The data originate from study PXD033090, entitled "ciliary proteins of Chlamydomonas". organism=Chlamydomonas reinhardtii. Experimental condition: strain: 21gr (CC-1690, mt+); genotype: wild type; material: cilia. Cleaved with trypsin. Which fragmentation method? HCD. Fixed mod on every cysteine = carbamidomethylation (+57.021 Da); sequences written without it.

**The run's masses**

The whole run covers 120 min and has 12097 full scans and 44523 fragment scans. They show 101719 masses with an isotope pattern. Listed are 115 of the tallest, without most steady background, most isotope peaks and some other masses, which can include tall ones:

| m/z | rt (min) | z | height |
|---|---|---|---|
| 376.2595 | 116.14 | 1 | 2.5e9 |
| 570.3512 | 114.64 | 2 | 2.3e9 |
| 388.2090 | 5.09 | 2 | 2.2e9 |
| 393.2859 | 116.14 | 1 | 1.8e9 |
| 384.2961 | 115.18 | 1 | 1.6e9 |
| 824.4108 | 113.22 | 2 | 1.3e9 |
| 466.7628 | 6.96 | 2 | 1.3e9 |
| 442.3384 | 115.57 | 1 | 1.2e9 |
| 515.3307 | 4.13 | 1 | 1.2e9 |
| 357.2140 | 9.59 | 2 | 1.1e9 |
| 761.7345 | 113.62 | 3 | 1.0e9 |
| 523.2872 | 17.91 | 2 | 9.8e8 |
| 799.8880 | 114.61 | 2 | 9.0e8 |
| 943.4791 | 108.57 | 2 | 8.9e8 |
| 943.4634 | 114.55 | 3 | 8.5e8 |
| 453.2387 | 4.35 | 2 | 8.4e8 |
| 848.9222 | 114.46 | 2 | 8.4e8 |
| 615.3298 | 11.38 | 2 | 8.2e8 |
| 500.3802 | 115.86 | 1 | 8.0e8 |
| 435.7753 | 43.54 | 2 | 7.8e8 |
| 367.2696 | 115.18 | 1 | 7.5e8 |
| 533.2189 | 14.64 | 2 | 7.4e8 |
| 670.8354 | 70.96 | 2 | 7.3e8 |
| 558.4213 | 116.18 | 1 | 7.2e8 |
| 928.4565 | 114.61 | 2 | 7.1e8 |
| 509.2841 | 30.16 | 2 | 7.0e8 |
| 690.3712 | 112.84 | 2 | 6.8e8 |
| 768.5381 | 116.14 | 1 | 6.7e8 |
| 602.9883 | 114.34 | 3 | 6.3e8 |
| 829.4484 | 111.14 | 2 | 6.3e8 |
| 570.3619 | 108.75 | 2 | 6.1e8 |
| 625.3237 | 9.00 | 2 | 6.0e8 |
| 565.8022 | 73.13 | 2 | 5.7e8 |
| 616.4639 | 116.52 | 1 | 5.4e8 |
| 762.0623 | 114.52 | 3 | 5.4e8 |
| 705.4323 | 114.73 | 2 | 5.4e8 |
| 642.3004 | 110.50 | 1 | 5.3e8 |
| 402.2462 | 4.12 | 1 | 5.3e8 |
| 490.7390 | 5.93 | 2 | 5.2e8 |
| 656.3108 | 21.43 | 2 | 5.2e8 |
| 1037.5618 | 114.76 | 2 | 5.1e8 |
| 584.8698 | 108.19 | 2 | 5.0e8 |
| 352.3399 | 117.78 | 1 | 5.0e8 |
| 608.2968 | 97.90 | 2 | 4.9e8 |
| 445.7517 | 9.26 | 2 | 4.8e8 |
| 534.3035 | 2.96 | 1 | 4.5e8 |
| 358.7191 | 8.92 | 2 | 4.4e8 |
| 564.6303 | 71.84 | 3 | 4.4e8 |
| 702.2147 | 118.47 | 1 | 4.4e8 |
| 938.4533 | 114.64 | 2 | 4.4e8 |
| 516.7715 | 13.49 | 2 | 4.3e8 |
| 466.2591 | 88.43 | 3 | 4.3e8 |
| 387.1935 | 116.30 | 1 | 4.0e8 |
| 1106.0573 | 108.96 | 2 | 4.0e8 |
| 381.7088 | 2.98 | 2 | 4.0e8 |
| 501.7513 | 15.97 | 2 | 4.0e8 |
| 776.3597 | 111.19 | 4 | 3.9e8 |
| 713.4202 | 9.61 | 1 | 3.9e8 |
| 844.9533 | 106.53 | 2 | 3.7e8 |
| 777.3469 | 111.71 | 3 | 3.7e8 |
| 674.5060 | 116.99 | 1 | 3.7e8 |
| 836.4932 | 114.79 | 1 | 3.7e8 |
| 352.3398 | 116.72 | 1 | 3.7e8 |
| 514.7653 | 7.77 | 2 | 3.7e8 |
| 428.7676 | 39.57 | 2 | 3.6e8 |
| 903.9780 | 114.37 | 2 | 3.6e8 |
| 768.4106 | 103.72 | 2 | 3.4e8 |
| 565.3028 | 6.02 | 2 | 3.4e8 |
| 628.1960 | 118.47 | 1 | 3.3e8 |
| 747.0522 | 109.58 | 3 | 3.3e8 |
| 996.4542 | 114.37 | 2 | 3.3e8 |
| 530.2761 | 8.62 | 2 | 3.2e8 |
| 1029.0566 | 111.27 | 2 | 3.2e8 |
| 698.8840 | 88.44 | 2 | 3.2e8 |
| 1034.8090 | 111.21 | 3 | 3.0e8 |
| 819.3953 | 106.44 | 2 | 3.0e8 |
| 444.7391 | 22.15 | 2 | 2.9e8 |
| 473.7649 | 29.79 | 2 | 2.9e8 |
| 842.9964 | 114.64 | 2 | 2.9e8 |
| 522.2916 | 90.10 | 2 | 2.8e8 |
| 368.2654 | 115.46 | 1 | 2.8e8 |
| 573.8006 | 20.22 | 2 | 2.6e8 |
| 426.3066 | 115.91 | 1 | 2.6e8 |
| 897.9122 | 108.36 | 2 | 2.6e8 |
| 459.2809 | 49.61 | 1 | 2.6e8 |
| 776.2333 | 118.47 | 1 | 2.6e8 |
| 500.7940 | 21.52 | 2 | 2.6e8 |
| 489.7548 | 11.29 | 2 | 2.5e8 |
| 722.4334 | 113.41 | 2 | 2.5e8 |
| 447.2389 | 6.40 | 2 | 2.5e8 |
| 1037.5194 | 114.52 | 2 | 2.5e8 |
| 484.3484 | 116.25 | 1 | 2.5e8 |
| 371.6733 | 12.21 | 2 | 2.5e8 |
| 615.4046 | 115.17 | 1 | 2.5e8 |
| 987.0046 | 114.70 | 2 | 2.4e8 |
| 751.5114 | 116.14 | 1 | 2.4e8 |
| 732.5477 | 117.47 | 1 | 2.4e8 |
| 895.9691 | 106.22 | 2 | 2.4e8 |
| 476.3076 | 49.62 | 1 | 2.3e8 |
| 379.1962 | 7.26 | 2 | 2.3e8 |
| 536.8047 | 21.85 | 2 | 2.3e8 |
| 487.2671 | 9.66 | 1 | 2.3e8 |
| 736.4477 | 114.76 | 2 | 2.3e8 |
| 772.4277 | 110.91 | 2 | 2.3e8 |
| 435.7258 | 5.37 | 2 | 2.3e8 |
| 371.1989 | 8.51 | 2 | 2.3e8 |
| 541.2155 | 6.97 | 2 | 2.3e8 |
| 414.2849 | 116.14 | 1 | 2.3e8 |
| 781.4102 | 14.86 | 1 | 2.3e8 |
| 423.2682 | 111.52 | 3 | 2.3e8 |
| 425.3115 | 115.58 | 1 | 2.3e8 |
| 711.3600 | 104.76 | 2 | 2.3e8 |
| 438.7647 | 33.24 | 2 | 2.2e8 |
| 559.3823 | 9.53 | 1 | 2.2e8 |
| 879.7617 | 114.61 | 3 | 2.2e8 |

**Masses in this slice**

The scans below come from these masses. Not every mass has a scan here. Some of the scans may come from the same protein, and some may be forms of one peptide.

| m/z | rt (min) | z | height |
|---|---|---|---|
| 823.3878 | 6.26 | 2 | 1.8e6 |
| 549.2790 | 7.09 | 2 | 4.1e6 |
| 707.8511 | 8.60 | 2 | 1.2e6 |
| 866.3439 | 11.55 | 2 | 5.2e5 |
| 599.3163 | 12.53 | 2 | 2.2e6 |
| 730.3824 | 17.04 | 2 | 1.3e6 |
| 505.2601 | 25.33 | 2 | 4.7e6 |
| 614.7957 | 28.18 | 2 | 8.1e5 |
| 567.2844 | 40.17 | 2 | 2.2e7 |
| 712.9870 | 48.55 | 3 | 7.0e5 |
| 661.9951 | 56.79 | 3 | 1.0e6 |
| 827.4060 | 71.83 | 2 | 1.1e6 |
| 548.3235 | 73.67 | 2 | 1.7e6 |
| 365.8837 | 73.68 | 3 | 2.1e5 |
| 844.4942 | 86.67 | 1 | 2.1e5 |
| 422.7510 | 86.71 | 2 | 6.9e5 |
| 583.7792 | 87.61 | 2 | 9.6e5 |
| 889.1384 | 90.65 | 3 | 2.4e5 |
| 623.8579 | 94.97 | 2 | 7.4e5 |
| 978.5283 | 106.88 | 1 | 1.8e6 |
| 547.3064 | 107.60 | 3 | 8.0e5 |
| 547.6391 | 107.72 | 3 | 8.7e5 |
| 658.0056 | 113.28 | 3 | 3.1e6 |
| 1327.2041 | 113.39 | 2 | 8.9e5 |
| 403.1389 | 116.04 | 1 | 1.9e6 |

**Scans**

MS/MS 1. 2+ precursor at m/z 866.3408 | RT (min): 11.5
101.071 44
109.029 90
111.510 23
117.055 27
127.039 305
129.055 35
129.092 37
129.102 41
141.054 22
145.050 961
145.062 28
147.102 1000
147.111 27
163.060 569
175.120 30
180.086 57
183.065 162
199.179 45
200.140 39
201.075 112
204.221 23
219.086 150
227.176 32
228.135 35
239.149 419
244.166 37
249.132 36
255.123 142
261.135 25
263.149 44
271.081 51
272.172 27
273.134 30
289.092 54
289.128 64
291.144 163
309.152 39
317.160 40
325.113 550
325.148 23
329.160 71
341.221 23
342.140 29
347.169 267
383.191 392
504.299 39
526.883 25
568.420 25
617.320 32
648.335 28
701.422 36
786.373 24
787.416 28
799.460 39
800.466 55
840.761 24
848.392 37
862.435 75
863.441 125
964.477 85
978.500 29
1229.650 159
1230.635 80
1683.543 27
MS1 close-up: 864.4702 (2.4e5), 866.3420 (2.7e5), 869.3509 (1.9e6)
Possible peptides: unassigned

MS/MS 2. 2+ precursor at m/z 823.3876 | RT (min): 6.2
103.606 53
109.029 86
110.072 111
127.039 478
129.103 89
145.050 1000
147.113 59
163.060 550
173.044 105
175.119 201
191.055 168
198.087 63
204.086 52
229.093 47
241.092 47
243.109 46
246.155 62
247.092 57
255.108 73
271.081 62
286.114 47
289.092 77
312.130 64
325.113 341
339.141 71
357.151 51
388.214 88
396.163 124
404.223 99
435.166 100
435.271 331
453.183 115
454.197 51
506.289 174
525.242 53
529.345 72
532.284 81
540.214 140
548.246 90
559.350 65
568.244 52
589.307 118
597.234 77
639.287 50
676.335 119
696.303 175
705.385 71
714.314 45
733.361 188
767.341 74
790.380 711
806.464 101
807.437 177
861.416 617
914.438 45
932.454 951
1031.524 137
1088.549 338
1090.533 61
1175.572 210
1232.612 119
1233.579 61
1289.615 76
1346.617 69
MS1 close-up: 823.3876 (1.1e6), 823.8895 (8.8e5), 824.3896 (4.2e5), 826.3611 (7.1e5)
Possible peptides: {"GAGGGGGGSGVAAGGSGGAGTAR": "99%"}
Source protein: Uncharacterized protein (CHLRE_02g147750v5, A0A2K3E3S5)
What each peak is:
y1 175.12
int(GGGG) 229.09
b4 243.11
y2 246.16
b6-H2O 339.14
b6 357.15
b7-H2O 396.16
y4 404.22
b8-H2O 453.18
y6 532.28
b9-H2O 540.21
y7 589.31
b10-H2O 597.23
y8 676.34
b11-H2O 696.30
b11 714.31
y9 733.36
b12-H2O 767.34
y10 790.38
y11 861.42
y12-H2O 914.44
y12 932.45
y13 1031.52
y14 1088.55
y15 1175.57
y16 1232.61
y17 1289.62

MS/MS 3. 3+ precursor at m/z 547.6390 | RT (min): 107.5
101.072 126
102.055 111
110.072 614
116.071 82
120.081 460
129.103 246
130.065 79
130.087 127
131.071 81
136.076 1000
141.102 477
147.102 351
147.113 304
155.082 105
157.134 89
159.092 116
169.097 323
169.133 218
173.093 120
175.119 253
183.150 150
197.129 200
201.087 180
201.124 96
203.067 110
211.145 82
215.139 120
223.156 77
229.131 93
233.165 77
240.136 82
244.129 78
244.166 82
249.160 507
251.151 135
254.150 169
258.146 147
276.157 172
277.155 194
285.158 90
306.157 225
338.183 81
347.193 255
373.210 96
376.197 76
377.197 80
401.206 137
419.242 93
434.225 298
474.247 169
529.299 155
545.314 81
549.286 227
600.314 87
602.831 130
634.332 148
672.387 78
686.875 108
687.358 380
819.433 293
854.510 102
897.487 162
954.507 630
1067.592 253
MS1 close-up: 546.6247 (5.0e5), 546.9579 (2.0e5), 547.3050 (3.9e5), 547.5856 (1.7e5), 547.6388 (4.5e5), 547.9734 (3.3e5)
Possible peptides: {"VPAPAHIGPLSYVYR picked at isotope +1": "99%"}
Source protein: Uncharacterized protein (CHLRE_02g147750v5, A0A2K3E3S5)
What each peak is:
immonium H 110.07
immonium Y 136.08
a2 169.13
y1 175.12
b2 197.13
int(APA) 240.14
int(PAH) 306.16
y2 338.18
int(APAH) 377.20
y3-H2O 419.24
int(PAPAH) 474.25
y4 600.31
y10++ 602.83
y12++ 686.88
y7 897.49
y8 954.51
y9 1067.59

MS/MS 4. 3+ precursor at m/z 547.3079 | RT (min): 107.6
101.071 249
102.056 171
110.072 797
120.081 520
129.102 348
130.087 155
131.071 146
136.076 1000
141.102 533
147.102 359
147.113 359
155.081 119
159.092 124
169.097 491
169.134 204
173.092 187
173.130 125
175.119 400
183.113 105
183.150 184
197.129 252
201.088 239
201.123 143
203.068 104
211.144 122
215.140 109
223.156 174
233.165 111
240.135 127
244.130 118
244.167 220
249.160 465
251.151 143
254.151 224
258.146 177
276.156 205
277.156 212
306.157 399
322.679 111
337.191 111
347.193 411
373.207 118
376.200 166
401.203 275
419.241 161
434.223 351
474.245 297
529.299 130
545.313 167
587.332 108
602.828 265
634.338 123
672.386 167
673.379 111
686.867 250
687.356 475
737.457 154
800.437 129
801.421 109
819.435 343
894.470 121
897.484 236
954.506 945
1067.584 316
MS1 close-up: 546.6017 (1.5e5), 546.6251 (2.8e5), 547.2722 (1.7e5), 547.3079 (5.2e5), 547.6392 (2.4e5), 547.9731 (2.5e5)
Possible peptides: {"VPAPAHIGPLSYVYR": "90%"}
Source protein: Uncharacterized protein (CHLRE_02g147750v5, A0A2K3E3S5)
What each peak is:
immonium H 110.07
immonium Y 136.08
a2 169.13
y1 175.12
b2 197.13
int(APA) 240.14
int(PAH) 306.16
y3-H2O 419.24
int(PAPAH) 474.25
int(PAPAHI) 587.33
y10++ 602.83
y12++ 686.87
y6 800.44
y7 897.48
y8 954.51
y9 1067.58

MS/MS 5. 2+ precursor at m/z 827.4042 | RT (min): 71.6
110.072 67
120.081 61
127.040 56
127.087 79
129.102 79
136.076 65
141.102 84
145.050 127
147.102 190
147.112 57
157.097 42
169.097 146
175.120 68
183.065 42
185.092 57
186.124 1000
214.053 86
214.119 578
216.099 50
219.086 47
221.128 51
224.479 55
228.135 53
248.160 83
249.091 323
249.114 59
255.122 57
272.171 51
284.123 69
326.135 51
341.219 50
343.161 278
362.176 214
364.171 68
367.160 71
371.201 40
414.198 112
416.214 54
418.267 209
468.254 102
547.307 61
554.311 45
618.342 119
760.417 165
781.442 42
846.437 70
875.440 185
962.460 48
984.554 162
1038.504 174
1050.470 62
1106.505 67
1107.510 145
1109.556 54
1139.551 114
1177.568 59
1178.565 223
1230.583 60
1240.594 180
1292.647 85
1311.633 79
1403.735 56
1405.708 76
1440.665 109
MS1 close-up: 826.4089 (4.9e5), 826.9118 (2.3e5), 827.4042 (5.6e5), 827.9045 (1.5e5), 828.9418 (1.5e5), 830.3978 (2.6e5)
Possible peptides: {"NVEATTYDAAAEGLTK": "99%"}
Source protein: EF-hand domain-containing protein (CHLRE_12g505250v5, A8IJV3)
What each peak is:
y1-H2O 129.10
immonium Y 136.08
y1 147.11
a2 186.12
b2 214.12
y2 248.16
b3-NH3 326.14
b3 343.16
b4 414.20
y4 418.27
y5 547.31
y6 618.34
y8 760.42
y9 875.44
y10 1038.50
b11 1107.51
y11 1139.55
y12 1240.59
y13 1311.63
y14 1440.67

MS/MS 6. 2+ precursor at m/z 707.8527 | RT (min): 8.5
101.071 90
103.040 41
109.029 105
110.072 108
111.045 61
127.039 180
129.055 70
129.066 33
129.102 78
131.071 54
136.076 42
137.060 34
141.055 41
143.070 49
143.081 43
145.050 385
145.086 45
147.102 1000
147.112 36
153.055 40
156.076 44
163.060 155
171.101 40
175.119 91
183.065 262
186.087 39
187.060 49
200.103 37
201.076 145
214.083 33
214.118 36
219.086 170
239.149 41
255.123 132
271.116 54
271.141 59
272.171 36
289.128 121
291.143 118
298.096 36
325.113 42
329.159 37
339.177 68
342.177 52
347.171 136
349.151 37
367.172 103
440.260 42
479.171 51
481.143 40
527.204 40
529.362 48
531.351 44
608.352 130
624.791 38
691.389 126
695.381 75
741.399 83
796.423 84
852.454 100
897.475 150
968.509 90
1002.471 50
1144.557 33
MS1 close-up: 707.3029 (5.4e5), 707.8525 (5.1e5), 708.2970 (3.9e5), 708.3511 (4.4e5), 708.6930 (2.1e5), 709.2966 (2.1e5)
Possible peptides: {"GSSSGAATTSPAPAPR": "90%"}
Source protein: Uncharacterized protein (CHLRE_02g147750v5, A0A2K3E3S5)
What each peak is:
y1 175.12
b3-H2O 214.08
y2 272.17
y4 440.26
y6 608.35
y7 695.38
y8 796.42
y9 897.48
y10 968.51

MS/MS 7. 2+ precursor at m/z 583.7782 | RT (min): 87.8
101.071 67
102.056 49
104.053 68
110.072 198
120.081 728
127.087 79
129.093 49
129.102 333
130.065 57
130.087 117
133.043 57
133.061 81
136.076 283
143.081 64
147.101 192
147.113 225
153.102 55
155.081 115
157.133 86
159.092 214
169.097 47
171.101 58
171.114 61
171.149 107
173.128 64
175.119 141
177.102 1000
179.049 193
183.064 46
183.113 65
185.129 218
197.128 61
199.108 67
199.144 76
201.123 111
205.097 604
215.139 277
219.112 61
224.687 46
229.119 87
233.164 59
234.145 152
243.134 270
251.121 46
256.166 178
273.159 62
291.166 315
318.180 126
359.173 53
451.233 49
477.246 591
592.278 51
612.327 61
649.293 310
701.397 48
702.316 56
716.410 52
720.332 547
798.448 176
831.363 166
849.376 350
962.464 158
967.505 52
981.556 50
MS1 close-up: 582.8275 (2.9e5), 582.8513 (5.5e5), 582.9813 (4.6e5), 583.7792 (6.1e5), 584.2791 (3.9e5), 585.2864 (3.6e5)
Possible peptides: {"GFLEAGDWGSK": "99%"}
Source protein: EF-hand domain-containing protein (CHLRE_12g505250v5, A8IJV3)
What each peak is:
immonium E 102.06
immonium F 120.08
y1-H2O 129.10
y1-NH3 130.09
y1 147.11
immonium W 159.09
a2 177.10
b2 205.10
int(LE-CO) 215.14
y2 234.15
int(LE) 243.13
y3-H2O 273.16
y3 291.17
b3 318.18
y4 477.25
y5 592.28
y6 649.29
y7-H2O 702.32
y7 720.33
y8-H2O 831.36
y8 849.38
y9 962.46

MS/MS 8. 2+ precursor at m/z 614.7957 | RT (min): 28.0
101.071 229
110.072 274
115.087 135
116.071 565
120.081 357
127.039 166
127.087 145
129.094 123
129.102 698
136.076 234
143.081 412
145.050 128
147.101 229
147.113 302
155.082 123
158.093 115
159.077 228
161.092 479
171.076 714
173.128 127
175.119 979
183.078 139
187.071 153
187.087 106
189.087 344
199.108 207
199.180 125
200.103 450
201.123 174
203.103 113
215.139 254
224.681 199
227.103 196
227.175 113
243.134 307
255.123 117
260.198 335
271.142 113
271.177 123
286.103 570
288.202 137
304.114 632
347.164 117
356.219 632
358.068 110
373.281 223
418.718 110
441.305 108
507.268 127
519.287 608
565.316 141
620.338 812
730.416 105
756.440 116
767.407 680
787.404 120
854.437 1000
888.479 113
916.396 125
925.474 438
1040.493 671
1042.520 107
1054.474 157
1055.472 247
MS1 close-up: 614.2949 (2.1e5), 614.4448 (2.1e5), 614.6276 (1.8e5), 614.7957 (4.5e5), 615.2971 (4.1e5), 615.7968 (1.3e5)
Possible peptides: {"STDASFTGSSLR": "99%"}
Source protein: Uncharacterized protein (CHLRE_02g147750v5, A0A2K3E3S5)
What each peak is:
immonium F 120.08
y1-NH3 158.09
int(AS) 159.08
a2 161.09
b2-H2O 171.08
int(SL-CO) 173.13
y1 175.12
int(DA) 187.07
b2 189.09
int(SL) 201.12
y2-NH3 271.18
b3-H2O 286.10
y2 288.20
b3 304.11
y8-H2O++ 418.72
y5 519.29
y6 620.34
y7 767.41
y8 854.44
y9 925.47
y10 1040.49
b11 1054.47

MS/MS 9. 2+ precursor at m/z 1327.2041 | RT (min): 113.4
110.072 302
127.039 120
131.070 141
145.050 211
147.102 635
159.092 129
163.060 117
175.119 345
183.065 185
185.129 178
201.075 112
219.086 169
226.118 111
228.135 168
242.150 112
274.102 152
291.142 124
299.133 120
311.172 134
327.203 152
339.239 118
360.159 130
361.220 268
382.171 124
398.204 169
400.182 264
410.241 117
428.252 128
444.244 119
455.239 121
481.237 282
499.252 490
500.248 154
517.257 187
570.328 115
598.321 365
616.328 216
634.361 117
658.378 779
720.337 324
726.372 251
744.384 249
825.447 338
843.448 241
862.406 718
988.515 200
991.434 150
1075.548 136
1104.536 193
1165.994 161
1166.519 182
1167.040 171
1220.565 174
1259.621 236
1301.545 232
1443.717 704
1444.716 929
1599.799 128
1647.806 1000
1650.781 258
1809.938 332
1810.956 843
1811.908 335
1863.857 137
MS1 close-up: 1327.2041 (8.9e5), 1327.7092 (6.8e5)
Possible peptides: {"TASGTVVQVPLGVPSPSSPQAQAQAFK picked at isotope +1": "90%"}
Source protein: EF-hand domain-containing protein (CHLRE_12g505250v5, A8IJV3)
What each peak is:
b4-H2O 299.13
int(VVQ) 327.20
b5-H2O 400.18
b6-H2O 499.25
b6 517.26
b7-H2O 598.32
b7 616.33
b8-H2O 726.37
b8 744.38
b9-H2O 825.45
b9 843.45
y9 988.52
y10 1075.55
y12 1259.62
y14 1443.72
y14 isotope 1444.72
y16 1599.80
y18 1809.94
y18 isotope 1810.96

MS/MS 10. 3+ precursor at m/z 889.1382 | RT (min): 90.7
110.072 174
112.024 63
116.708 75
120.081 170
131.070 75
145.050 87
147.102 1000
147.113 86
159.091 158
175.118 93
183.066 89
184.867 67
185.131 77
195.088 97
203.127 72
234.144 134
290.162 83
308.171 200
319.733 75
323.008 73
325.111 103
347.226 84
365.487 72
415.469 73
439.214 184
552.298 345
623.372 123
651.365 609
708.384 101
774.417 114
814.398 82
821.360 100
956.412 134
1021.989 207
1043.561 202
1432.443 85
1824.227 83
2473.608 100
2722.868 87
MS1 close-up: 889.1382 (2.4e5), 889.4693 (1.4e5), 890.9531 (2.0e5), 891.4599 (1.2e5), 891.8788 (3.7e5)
Possible peptides: unassigned

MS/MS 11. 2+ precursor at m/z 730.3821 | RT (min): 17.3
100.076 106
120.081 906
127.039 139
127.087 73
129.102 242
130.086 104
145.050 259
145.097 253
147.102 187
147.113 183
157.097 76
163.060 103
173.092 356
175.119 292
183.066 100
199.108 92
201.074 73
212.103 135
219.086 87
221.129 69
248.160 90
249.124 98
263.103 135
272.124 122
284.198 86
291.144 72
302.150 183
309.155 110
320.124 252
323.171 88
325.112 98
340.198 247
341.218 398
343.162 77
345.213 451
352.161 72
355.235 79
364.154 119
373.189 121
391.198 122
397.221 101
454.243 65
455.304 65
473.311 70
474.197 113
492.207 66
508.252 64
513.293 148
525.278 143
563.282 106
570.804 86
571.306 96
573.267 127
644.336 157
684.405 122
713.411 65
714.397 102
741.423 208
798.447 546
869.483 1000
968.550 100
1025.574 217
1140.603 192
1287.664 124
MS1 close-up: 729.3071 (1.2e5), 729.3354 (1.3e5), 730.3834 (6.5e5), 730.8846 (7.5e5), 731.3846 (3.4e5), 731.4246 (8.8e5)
Possible peptides: {"ATFDGVAGGPNKPTK": "99%"}
Source protein: DC-UbP/UBTD2 N-terminal domain-containing protein (CHLRE_12g538950v5, A0A2K3D5C8)
What each peak is:
immonium F 120.08
y1-H2O 129.10
y1-NH3 130.09
a2 145.10
y1 147.11
int(GV) 157.10
b2 173.09
int(PT) 199.11
int(PN) 212.10
int(TF-CO) 221.13
y2 248.16
int(TF) 249.12
int(FD) 263.10
int(DGV) 272.12
b3-H2O 302.15
int(FDG) 320.12
int(PNK) 340.20
int(DGVA) 343.16
y3 345.21
int(GPNK) 397.22
y4-H2O 455.30
y4 473.31
b5-H2O 474.20
b5 492.21
y11++ 513.29
y12++ 570.80
y12++ isotope 571.31
b6-H2O 573.27
y13++ 644.34
y6 684.41
y7 741.42
y8 798.45
y9 869.48
y10 968.55
y11 1025.57
y12 1140.60
y13 1287.66

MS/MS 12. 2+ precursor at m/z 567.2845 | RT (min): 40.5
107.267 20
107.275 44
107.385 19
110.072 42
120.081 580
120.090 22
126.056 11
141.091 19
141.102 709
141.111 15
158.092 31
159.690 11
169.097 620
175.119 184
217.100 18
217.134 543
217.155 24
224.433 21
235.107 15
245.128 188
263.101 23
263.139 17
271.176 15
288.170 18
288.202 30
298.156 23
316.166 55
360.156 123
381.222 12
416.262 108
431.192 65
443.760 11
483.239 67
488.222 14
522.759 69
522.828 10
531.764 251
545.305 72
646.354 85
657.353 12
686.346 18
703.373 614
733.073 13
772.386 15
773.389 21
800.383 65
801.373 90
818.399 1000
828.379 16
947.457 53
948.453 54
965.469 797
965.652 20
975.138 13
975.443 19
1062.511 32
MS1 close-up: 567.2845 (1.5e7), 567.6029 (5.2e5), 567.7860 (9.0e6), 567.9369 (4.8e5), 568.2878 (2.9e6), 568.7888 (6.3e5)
Possible peptides: {"APFDSVSPSAR": "75%"}
What each peak is:
immonium F 120.08
a2 141.10
y1-NH3 158.09
b2 169.10
y1 175.12
int(PF-CO) 217.13
int(FD-CO) 235.11
int(PF) 245.13
int(FD) 263.10
a3 288.17
b3-H2O 298.16
b3 316.17
int(PFD) 360.16
b4 431.19
y9++ 483.24
y10-H2O++ 522.76
y10++ 531.76
y7-NH3 686.35
y7 703.37
y8-H2O 800.38
b8 801.37
y8 818.40
y9-H2O 947.46
y9-H2O isotope 948.45
y9 965.47
y10 1062.51

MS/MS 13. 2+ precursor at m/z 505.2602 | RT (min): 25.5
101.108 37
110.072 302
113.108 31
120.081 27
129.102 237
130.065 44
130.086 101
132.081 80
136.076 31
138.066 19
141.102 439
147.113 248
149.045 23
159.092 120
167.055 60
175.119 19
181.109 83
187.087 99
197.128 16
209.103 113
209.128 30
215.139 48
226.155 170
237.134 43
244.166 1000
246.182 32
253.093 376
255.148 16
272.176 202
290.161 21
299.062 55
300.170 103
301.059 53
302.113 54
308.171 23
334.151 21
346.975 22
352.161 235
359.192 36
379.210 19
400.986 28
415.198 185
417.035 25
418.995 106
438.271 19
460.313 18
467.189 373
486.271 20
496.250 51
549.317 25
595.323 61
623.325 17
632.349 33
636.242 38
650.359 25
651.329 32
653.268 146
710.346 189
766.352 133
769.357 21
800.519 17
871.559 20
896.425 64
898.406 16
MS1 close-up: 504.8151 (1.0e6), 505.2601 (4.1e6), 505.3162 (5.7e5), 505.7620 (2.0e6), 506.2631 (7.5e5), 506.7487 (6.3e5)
Possible peptides: {"LWDVHDPK": "99%"}
Source protein: Uncharacterized protein (CHLRE_12g536550v5, A8IVI0)
What each peak is:
immonium K 101.11
immonium H 110.07
y1-H2O 129.10
y1-NH3 130.09
y1 147.11
immonium W 159.09
y2-H2O 226.16
int(VH) 237.13
y2 244.17
int(HD) 253.09
a2 272.18
b2 300.17
int(WD) 302.11
int(DVH) 352.16
y3 359.19
b3 415.20
int(DVHD) 467.19
y4 496.25
y5 595.32
b5 651.33
y6 710.35
b6 766.35
y7 896.43

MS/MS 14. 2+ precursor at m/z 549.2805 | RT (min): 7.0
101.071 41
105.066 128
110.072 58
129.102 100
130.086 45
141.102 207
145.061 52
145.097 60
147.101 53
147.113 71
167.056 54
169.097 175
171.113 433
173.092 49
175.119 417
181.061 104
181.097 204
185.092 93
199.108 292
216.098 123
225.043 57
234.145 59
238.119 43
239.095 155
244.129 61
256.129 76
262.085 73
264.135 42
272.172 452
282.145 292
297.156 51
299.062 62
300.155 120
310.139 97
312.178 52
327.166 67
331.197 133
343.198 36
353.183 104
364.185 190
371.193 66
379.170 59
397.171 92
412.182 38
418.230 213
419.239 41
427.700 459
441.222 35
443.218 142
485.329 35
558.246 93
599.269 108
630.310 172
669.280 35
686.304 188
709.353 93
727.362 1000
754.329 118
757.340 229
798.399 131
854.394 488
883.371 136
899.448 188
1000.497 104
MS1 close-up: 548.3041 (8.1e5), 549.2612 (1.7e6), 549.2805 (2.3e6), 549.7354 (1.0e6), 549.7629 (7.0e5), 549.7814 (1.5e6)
Possible peptides: {"PTTAPPDSPSK": "99%"}
Source protein: Uncharacterized protein (CHLRE_12g511300v5, A0A2K3D2J5)
What each peak is:
y1-H2O 129.10
y1-NH3 130.09
int(AP-CO) 141.10
int(TA-CO) 145.10
y1 147.11
int(AP) 169.10
a2 171.11
int(TA) 173.09
b2-H2O 181.10
int(SP) 185.09
b2 199.11
y2 234.15
b3-H2O 282.15
b3 300.16
int(PPD) 310.14
y3 331.20
a4 343.20
b4-H2O 353.18
y7++ 364.19
b4 371.19
int(PPDS) 397.17
y4 418.23
y9-H2O++ 441.22
y6 630.31
y7-H2O 709.35
y7 727.36
y8 798.40
y9 899.45
y10 1000.50

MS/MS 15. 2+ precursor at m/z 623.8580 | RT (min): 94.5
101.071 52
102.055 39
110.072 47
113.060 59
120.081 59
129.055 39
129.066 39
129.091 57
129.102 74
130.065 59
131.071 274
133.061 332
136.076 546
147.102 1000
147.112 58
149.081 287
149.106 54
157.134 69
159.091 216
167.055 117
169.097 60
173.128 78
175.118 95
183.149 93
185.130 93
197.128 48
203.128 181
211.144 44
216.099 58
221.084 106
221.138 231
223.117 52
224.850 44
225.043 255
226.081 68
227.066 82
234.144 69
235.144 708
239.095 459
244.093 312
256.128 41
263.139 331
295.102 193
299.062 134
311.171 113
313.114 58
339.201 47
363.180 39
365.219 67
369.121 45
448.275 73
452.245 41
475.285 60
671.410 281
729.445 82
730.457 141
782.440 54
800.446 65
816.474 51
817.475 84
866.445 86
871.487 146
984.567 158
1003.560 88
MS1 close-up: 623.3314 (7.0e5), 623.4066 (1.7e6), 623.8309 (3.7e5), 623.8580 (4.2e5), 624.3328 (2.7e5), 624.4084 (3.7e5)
Possible peptides: {"YVLAEPVNLTK": "99%"}
Source protein: DC-UbP/UBTD2 N-terminal domain-containing protein (CHLRE_12g538950v5, A0A2K3D5C8)
What each peak is:
immonium E 102.06
y1-H2O 129.10
immonium Y 136.08
y1 147.11
a2 235.14
b2 263.14
int(PVN) 311.17
y4 475.29
y6 671.41
y7-H2O 782.44
y7 800.45
y8 871.49
y9 984.57

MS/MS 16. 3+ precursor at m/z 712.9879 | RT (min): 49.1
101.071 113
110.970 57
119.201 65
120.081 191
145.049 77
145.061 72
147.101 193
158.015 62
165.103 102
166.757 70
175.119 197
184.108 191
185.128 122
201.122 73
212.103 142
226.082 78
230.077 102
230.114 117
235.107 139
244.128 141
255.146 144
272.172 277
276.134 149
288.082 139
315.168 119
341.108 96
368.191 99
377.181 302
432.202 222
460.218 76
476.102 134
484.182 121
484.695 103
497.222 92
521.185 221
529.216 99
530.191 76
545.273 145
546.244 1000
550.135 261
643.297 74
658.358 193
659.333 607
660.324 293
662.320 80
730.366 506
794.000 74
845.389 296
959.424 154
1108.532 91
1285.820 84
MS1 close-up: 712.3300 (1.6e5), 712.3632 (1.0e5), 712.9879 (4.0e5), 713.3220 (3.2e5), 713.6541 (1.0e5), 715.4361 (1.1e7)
Possible peptides: unassigned

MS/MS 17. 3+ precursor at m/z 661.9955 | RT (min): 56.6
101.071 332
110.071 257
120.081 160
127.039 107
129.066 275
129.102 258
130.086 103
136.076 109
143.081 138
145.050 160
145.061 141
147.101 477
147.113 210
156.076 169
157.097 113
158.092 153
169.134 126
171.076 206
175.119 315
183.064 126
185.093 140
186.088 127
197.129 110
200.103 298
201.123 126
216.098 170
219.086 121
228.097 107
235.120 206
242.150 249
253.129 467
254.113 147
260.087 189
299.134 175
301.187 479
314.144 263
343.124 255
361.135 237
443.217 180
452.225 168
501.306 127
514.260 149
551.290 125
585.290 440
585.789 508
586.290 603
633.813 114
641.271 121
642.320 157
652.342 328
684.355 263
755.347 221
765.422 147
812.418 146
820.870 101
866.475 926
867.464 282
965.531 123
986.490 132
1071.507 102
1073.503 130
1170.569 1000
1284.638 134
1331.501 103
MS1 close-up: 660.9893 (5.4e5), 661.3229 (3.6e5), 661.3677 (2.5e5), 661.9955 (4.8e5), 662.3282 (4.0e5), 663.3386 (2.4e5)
Possible peptides: {"AGSTANAQLPSSSQVAAHMR": "99%"}
Source protein: EF-hand domain-containing protein (CHLRE_12g505250v5, A8IJV3)
What each peak is:
a2 101.07
immonium H 110.07
b2 129.07
y1-NH3 158.09
y1 175.12
b3 216.10
int(VAA) 242.15
b4-H2O 299.13
int(NAQ) 314.14
y3 443.22
y4 514.26
y5 585.29
y11++ 585.79
y11++ isotope 586.29
y12-NH3++ 633.81
y12++ 642.32
y6 684.36
y7 812.42
y9 986.49
y10 1073.50
y11 1170.57

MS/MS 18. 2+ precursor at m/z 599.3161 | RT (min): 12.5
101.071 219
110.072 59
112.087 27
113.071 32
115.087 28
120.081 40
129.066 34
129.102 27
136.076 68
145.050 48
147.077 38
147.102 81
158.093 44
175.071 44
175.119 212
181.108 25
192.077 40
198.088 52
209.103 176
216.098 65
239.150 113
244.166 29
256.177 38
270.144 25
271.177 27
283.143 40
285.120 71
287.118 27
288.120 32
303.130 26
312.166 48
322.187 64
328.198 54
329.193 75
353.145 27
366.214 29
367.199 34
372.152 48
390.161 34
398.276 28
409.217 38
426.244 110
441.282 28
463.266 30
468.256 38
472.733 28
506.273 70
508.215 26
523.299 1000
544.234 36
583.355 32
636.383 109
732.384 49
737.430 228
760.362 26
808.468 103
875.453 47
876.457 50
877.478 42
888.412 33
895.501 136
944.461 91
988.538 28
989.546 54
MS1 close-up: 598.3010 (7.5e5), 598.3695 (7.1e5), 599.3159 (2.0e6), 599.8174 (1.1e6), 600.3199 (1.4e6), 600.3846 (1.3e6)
Possible peptides: {"SSQSATLPPPGR": "99%"}
Source protein: EF-hand domain-containing protein (CHLRE_12g505250v5, A8IJV3)
What each peak is:
immonium Q 101.07
immonium R-NH3 112.09
a2 147.08
y1-NH3 158.09
b2 175.07
y1 175.12
int(SQ-H2O) 198.09
int(SQ) 216.10
b3-H2O 285.12
b3 303.13
y3-NH3 312.17
y3 329.19
b4-H2O 372.15
b4 390.16
y4-NH3 409.22
y4 426.24
y5-NH3 506.27
y5 523.30
b6-H2O 544.23
y6 636.38
y7 737.43
y8 808.47
y9 895.50

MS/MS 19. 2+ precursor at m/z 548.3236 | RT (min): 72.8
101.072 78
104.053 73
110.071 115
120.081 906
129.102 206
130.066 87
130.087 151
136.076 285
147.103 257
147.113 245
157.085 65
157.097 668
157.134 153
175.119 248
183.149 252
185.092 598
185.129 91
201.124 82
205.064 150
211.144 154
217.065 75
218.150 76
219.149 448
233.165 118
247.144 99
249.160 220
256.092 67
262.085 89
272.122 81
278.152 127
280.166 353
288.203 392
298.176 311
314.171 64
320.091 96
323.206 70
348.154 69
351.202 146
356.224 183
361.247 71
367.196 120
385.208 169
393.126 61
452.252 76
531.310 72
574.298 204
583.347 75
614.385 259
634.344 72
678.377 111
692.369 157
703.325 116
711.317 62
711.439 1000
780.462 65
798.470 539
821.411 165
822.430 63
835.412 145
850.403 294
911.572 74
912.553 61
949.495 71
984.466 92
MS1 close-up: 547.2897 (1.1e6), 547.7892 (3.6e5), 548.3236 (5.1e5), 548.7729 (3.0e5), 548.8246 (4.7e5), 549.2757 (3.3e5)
Possible peptides: {"SPLSPPGVTIK": "99%"}
Source protein: Uncharacterized protein (CHLRE_12g511300v5, A0A2K3D2J5)
What each peak is:
y1-H2O 129.10
y1-NH3 130.09
y1 147.11
a2 157.10
b2 185.09
b3-H2O 280.17
b3 298.18
int(PPGV) 351.20
y7++ 356.22
y3 361.25
b4-H2O 367.20
b4 385.21
int(PPGVT) 452.25
y6 614.39
y7 711.44
y8-H2O 780.46
y8 798.47
Probable co-eluting peptide: M(+15.99)GDVFAEIAK [z=2] - b2 205.06, y2 218.15, b3 320.09, y5 531.31, y6 678.38, y9 949.50

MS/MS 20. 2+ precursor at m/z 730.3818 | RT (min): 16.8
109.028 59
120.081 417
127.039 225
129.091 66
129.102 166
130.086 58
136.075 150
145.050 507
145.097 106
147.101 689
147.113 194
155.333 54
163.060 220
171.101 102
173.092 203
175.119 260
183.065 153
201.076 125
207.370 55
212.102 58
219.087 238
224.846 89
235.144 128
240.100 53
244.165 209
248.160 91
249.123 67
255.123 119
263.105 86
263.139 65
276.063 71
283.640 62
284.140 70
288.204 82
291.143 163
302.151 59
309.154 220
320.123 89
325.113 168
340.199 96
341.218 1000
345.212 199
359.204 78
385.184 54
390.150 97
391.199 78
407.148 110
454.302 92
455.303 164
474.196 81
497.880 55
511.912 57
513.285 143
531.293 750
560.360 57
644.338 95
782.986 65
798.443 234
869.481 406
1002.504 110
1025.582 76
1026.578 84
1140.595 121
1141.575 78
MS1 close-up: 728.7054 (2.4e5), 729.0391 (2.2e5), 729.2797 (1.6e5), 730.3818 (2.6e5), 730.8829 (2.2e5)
The same precursor as scan 11. Shared peaks include that scan's y2, y3, y8, y9, y11, y11++, y12 and y13++.
Possible peptides: {"ATFDGVAGGPNKPTK": "99%"}
Source protein: DC-UbP/UBTD2 N-terminal domain-containing protein (CHLRE_12g538950v5, A0A2K3D5C8)
What each peak is:
immonium F 120.08
y1-H2O 129.10
y1-NH3 130.09
a2 145.10
y1 147.11
b2 173.09
int(GGP) 212.10
y2 248.16
b3-H2O 302.15
int(FDG) 320.12
int(PNK) 340.20
y3 345.21
y4-H2O 455.30
b5-H2O 474.20
y11++ 513.29
y13++ 644.34
y8 798.44
y9 869.48
y11 1025.58
y11 isotope 1026.58
y12 1140.60

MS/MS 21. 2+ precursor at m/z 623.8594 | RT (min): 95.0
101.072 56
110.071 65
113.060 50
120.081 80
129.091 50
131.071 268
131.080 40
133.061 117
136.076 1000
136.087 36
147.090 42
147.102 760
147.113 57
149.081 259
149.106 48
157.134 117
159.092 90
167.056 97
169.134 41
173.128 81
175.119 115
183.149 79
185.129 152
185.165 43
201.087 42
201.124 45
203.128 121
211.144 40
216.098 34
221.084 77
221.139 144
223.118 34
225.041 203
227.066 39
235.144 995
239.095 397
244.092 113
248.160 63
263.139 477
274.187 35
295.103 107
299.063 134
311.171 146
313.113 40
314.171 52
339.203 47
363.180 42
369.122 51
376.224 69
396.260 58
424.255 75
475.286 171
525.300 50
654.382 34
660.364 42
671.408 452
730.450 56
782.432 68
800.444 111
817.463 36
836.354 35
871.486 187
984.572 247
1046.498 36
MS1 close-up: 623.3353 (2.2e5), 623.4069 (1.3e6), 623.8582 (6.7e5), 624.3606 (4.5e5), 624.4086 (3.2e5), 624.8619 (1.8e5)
The same precursor as scan 15. Shared peaks include that scan's b2, y1, y4, y6, y7, y8 and y9.
Possible peptides: {"YVLAEPVNLTK": "99%"}
Source protein: DC-UbP/UBTD2 N-terminal domain-containing protein (CHLRE_12g538950v5, A0A2K3D5C8)
What each peak is:
immonium Y 136.08
y1 147.11
int(LA-CO) 157.13
int(LA) 185.13
int(AE) 201.09
a2 235.14
y2 248.16
b2 263.14
int(PVN) 311.17
int(LAE) 314.17
b3 376.22
int(PVNL) 424.26
y4 475.29
int(PVNLT) 525.30
y6-NH3 654.38
y6 671.41
y7-H2O 782.43
y7 800.44
y8 871.49
y9 984.57

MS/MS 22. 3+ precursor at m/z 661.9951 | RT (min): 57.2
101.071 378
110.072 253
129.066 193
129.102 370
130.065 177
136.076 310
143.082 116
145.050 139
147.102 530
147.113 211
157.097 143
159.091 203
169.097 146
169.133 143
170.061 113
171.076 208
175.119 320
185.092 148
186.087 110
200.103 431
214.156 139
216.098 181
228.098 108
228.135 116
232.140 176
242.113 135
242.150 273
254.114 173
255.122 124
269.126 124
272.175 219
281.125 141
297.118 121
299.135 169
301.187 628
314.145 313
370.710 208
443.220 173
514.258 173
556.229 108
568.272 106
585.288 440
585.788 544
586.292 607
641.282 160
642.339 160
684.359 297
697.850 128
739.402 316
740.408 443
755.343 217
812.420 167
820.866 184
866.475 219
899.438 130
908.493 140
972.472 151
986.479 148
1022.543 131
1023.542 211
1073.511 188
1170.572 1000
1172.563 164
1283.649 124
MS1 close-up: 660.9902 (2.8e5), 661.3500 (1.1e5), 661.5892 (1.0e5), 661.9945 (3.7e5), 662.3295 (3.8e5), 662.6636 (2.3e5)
Same precursor as scan 17. Recurring here: scan 17's y4, y5, y6, y7, y9, y10, y11 and y11++.
Possible peptides: {"AGSTANAQLPSSSQVAAHMR": "99%"}
Source protein: EF-hand domain-containing protein (CHLRE_12g505250v5, A8IJV3)
What each peak is:
a2 101.07
immonium H 110.07
b2 129.07
y1 175.12
b3 216.10
int(VAA) 242.15
b4-H2O 299.14
int(NAQ) 314.15
y3 443.22
y4 514.26
b7-NH3 556.23
y5-NH3 568.27
y5 585.29
y11++ 585.79
y11++ isotope 586.29
y12++ 642.34
y6 684.36
y13-NH3++ 697.85
y7 812.42
y8 899.44
y9 986.48
y10 1073.51
y11 1170.57
b13 1172.56
y12 1283.65

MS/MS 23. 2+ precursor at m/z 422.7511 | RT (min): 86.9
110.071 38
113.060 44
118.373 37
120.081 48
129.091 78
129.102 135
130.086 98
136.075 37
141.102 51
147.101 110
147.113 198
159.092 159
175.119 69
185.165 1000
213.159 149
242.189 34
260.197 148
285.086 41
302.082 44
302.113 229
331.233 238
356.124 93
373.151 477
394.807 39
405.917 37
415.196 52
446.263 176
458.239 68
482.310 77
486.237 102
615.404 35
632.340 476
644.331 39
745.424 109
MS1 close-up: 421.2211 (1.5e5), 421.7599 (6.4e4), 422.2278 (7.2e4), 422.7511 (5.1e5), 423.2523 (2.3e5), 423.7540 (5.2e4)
Possible peptides: {"VIWDALK": "99%"}
Source protein: DC-UbP/UBTD2 N-terminal domain-containing protein (CHLRE_12g538950v5, A0A2K3D5C8)
What each peak is:
y1-H2O 129.10
y1-NH3 130.09
y1 147.11
immonium W 159.09
a2 185.17
b2 213.16
y2 260.20
int(WD) 302.11
y3 331.23
int(WDA) 373.15
int(IWD) 415.20
y4 446.26
int(IWDA) 486.24
y5 632.34
y6 745.42

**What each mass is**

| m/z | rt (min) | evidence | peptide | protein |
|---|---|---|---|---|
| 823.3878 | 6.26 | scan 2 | GAGGGGGGSGVAAGGSGGAGTAR | Uncharacterized protein (A0A2K3E3S5) |
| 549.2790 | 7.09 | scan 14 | PTTAPPDSPSK | Uncharacterized protein (A0A2K3D2J5) |
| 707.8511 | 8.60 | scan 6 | GSSSGAATTSPAPAPR | Uncharacterized protein (A0A2K3E3S5) |
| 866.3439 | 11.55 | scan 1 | no label | - |
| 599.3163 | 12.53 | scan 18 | SSQSATLPPPGR | EF-hand domain-containing protein (A8IJV3) |
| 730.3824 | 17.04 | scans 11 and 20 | ATFDGVAGGPNKPTK | DC-UbP/UBTD2 N-terminal domain-containing protein (A0A2K3D5C8) |
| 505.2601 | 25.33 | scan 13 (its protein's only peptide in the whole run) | LWDVHDPK | Uncharacterized protein (A8IVI0) (rests on one peptide) |
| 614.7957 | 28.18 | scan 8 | STDASFTGSSLR | Uncharacterized protein (A0A2K3E3S5) |
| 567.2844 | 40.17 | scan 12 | APFDSVSPSAR (uncertain) | - |
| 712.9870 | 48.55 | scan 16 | no label | - |
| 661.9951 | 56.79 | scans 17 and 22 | AGSTANAQLPSSSQVAAHMR | EF-hand domain-containing protein (A8IJV3) |
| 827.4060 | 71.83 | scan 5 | NVEATTYDAAAEGLTK | EF-hand domain-containing protein (A8IJV3) |
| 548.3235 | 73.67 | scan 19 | SPLSPPGVTIK | Uncharacterized protein (A0A2K3D2J5) |
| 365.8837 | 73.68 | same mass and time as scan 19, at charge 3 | SPLSPPGVTIK | Uncharacterized protein (A0A2K3D2J5) |
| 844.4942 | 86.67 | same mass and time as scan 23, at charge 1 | VIWDALK | DC-UbP/UBTD2 N-terminal domain-containing protein (A0A2K3D5C8) |
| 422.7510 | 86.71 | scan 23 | VIWDALK | DC-UbP/UBTD2 N-terminal domain-containing protein (A0A2K3D5C8) |
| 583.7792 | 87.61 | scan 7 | GFLEAGDWGSK | EF-hand domain-containing protein (A8IJV3) |
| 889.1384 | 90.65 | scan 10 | no label | - |
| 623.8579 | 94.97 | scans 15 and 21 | YVLAEPVNLTK | DC-UbP/UBTD2 N-terminal domain-containing protein (A0A2K3D5C8) |
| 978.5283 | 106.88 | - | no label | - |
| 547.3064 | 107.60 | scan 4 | VPAPAHIGPLSYVYR | Uncharacterized protein (A0A2K3E3S5) |
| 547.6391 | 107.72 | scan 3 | VPAPAHIGPLSYVYR picked at isotope +1 | Uncharacterized protein (A0A2K3E3S5) |
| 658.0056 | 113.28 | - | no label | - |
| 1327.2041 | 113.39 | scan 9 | TASGTVVQVPLGVPSPSSPQAQAQAFK picked at isotope +1 | EF-hand domain-containing protein (A8IJV3) |
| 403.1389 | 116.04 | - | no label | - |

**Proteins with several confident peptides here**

- Scans 2, 3, 4, 6 and 8: 4 peptides of Uncharacterized protein (CHLRE_02g147750v5, A0A2K3E3S5). These scans cover residues 116-127, 254-268, 304-319 and 869-891 of its 1130 residues.
- Scans 5, 7, 9, 17, 18 and 22: 5 peptides of EF-hand domain-containing protein (CHLRE_12g505250v5, A8IJV3). These scans cover residues 27-42, 179-210, 231-257 and 310-320 of its 459 residues.
- Scans 11, 15, 20, 21 and 23: 3 peptides of DC-UbP/UBTD2 N-terminal domain-containing protein (CHLRE_12g538950v5, A0A2K3D5C8). These scans cover residues 16-30, 67-73 and 115-125 of its 127 residues.
- Scans 14 and 19: 2 peptides of Uncharacterized protein (CHLRE_12g511300v5, A0A2K3D2J5). These scans cover residues 73-83 and 120-130 of its 486 residues.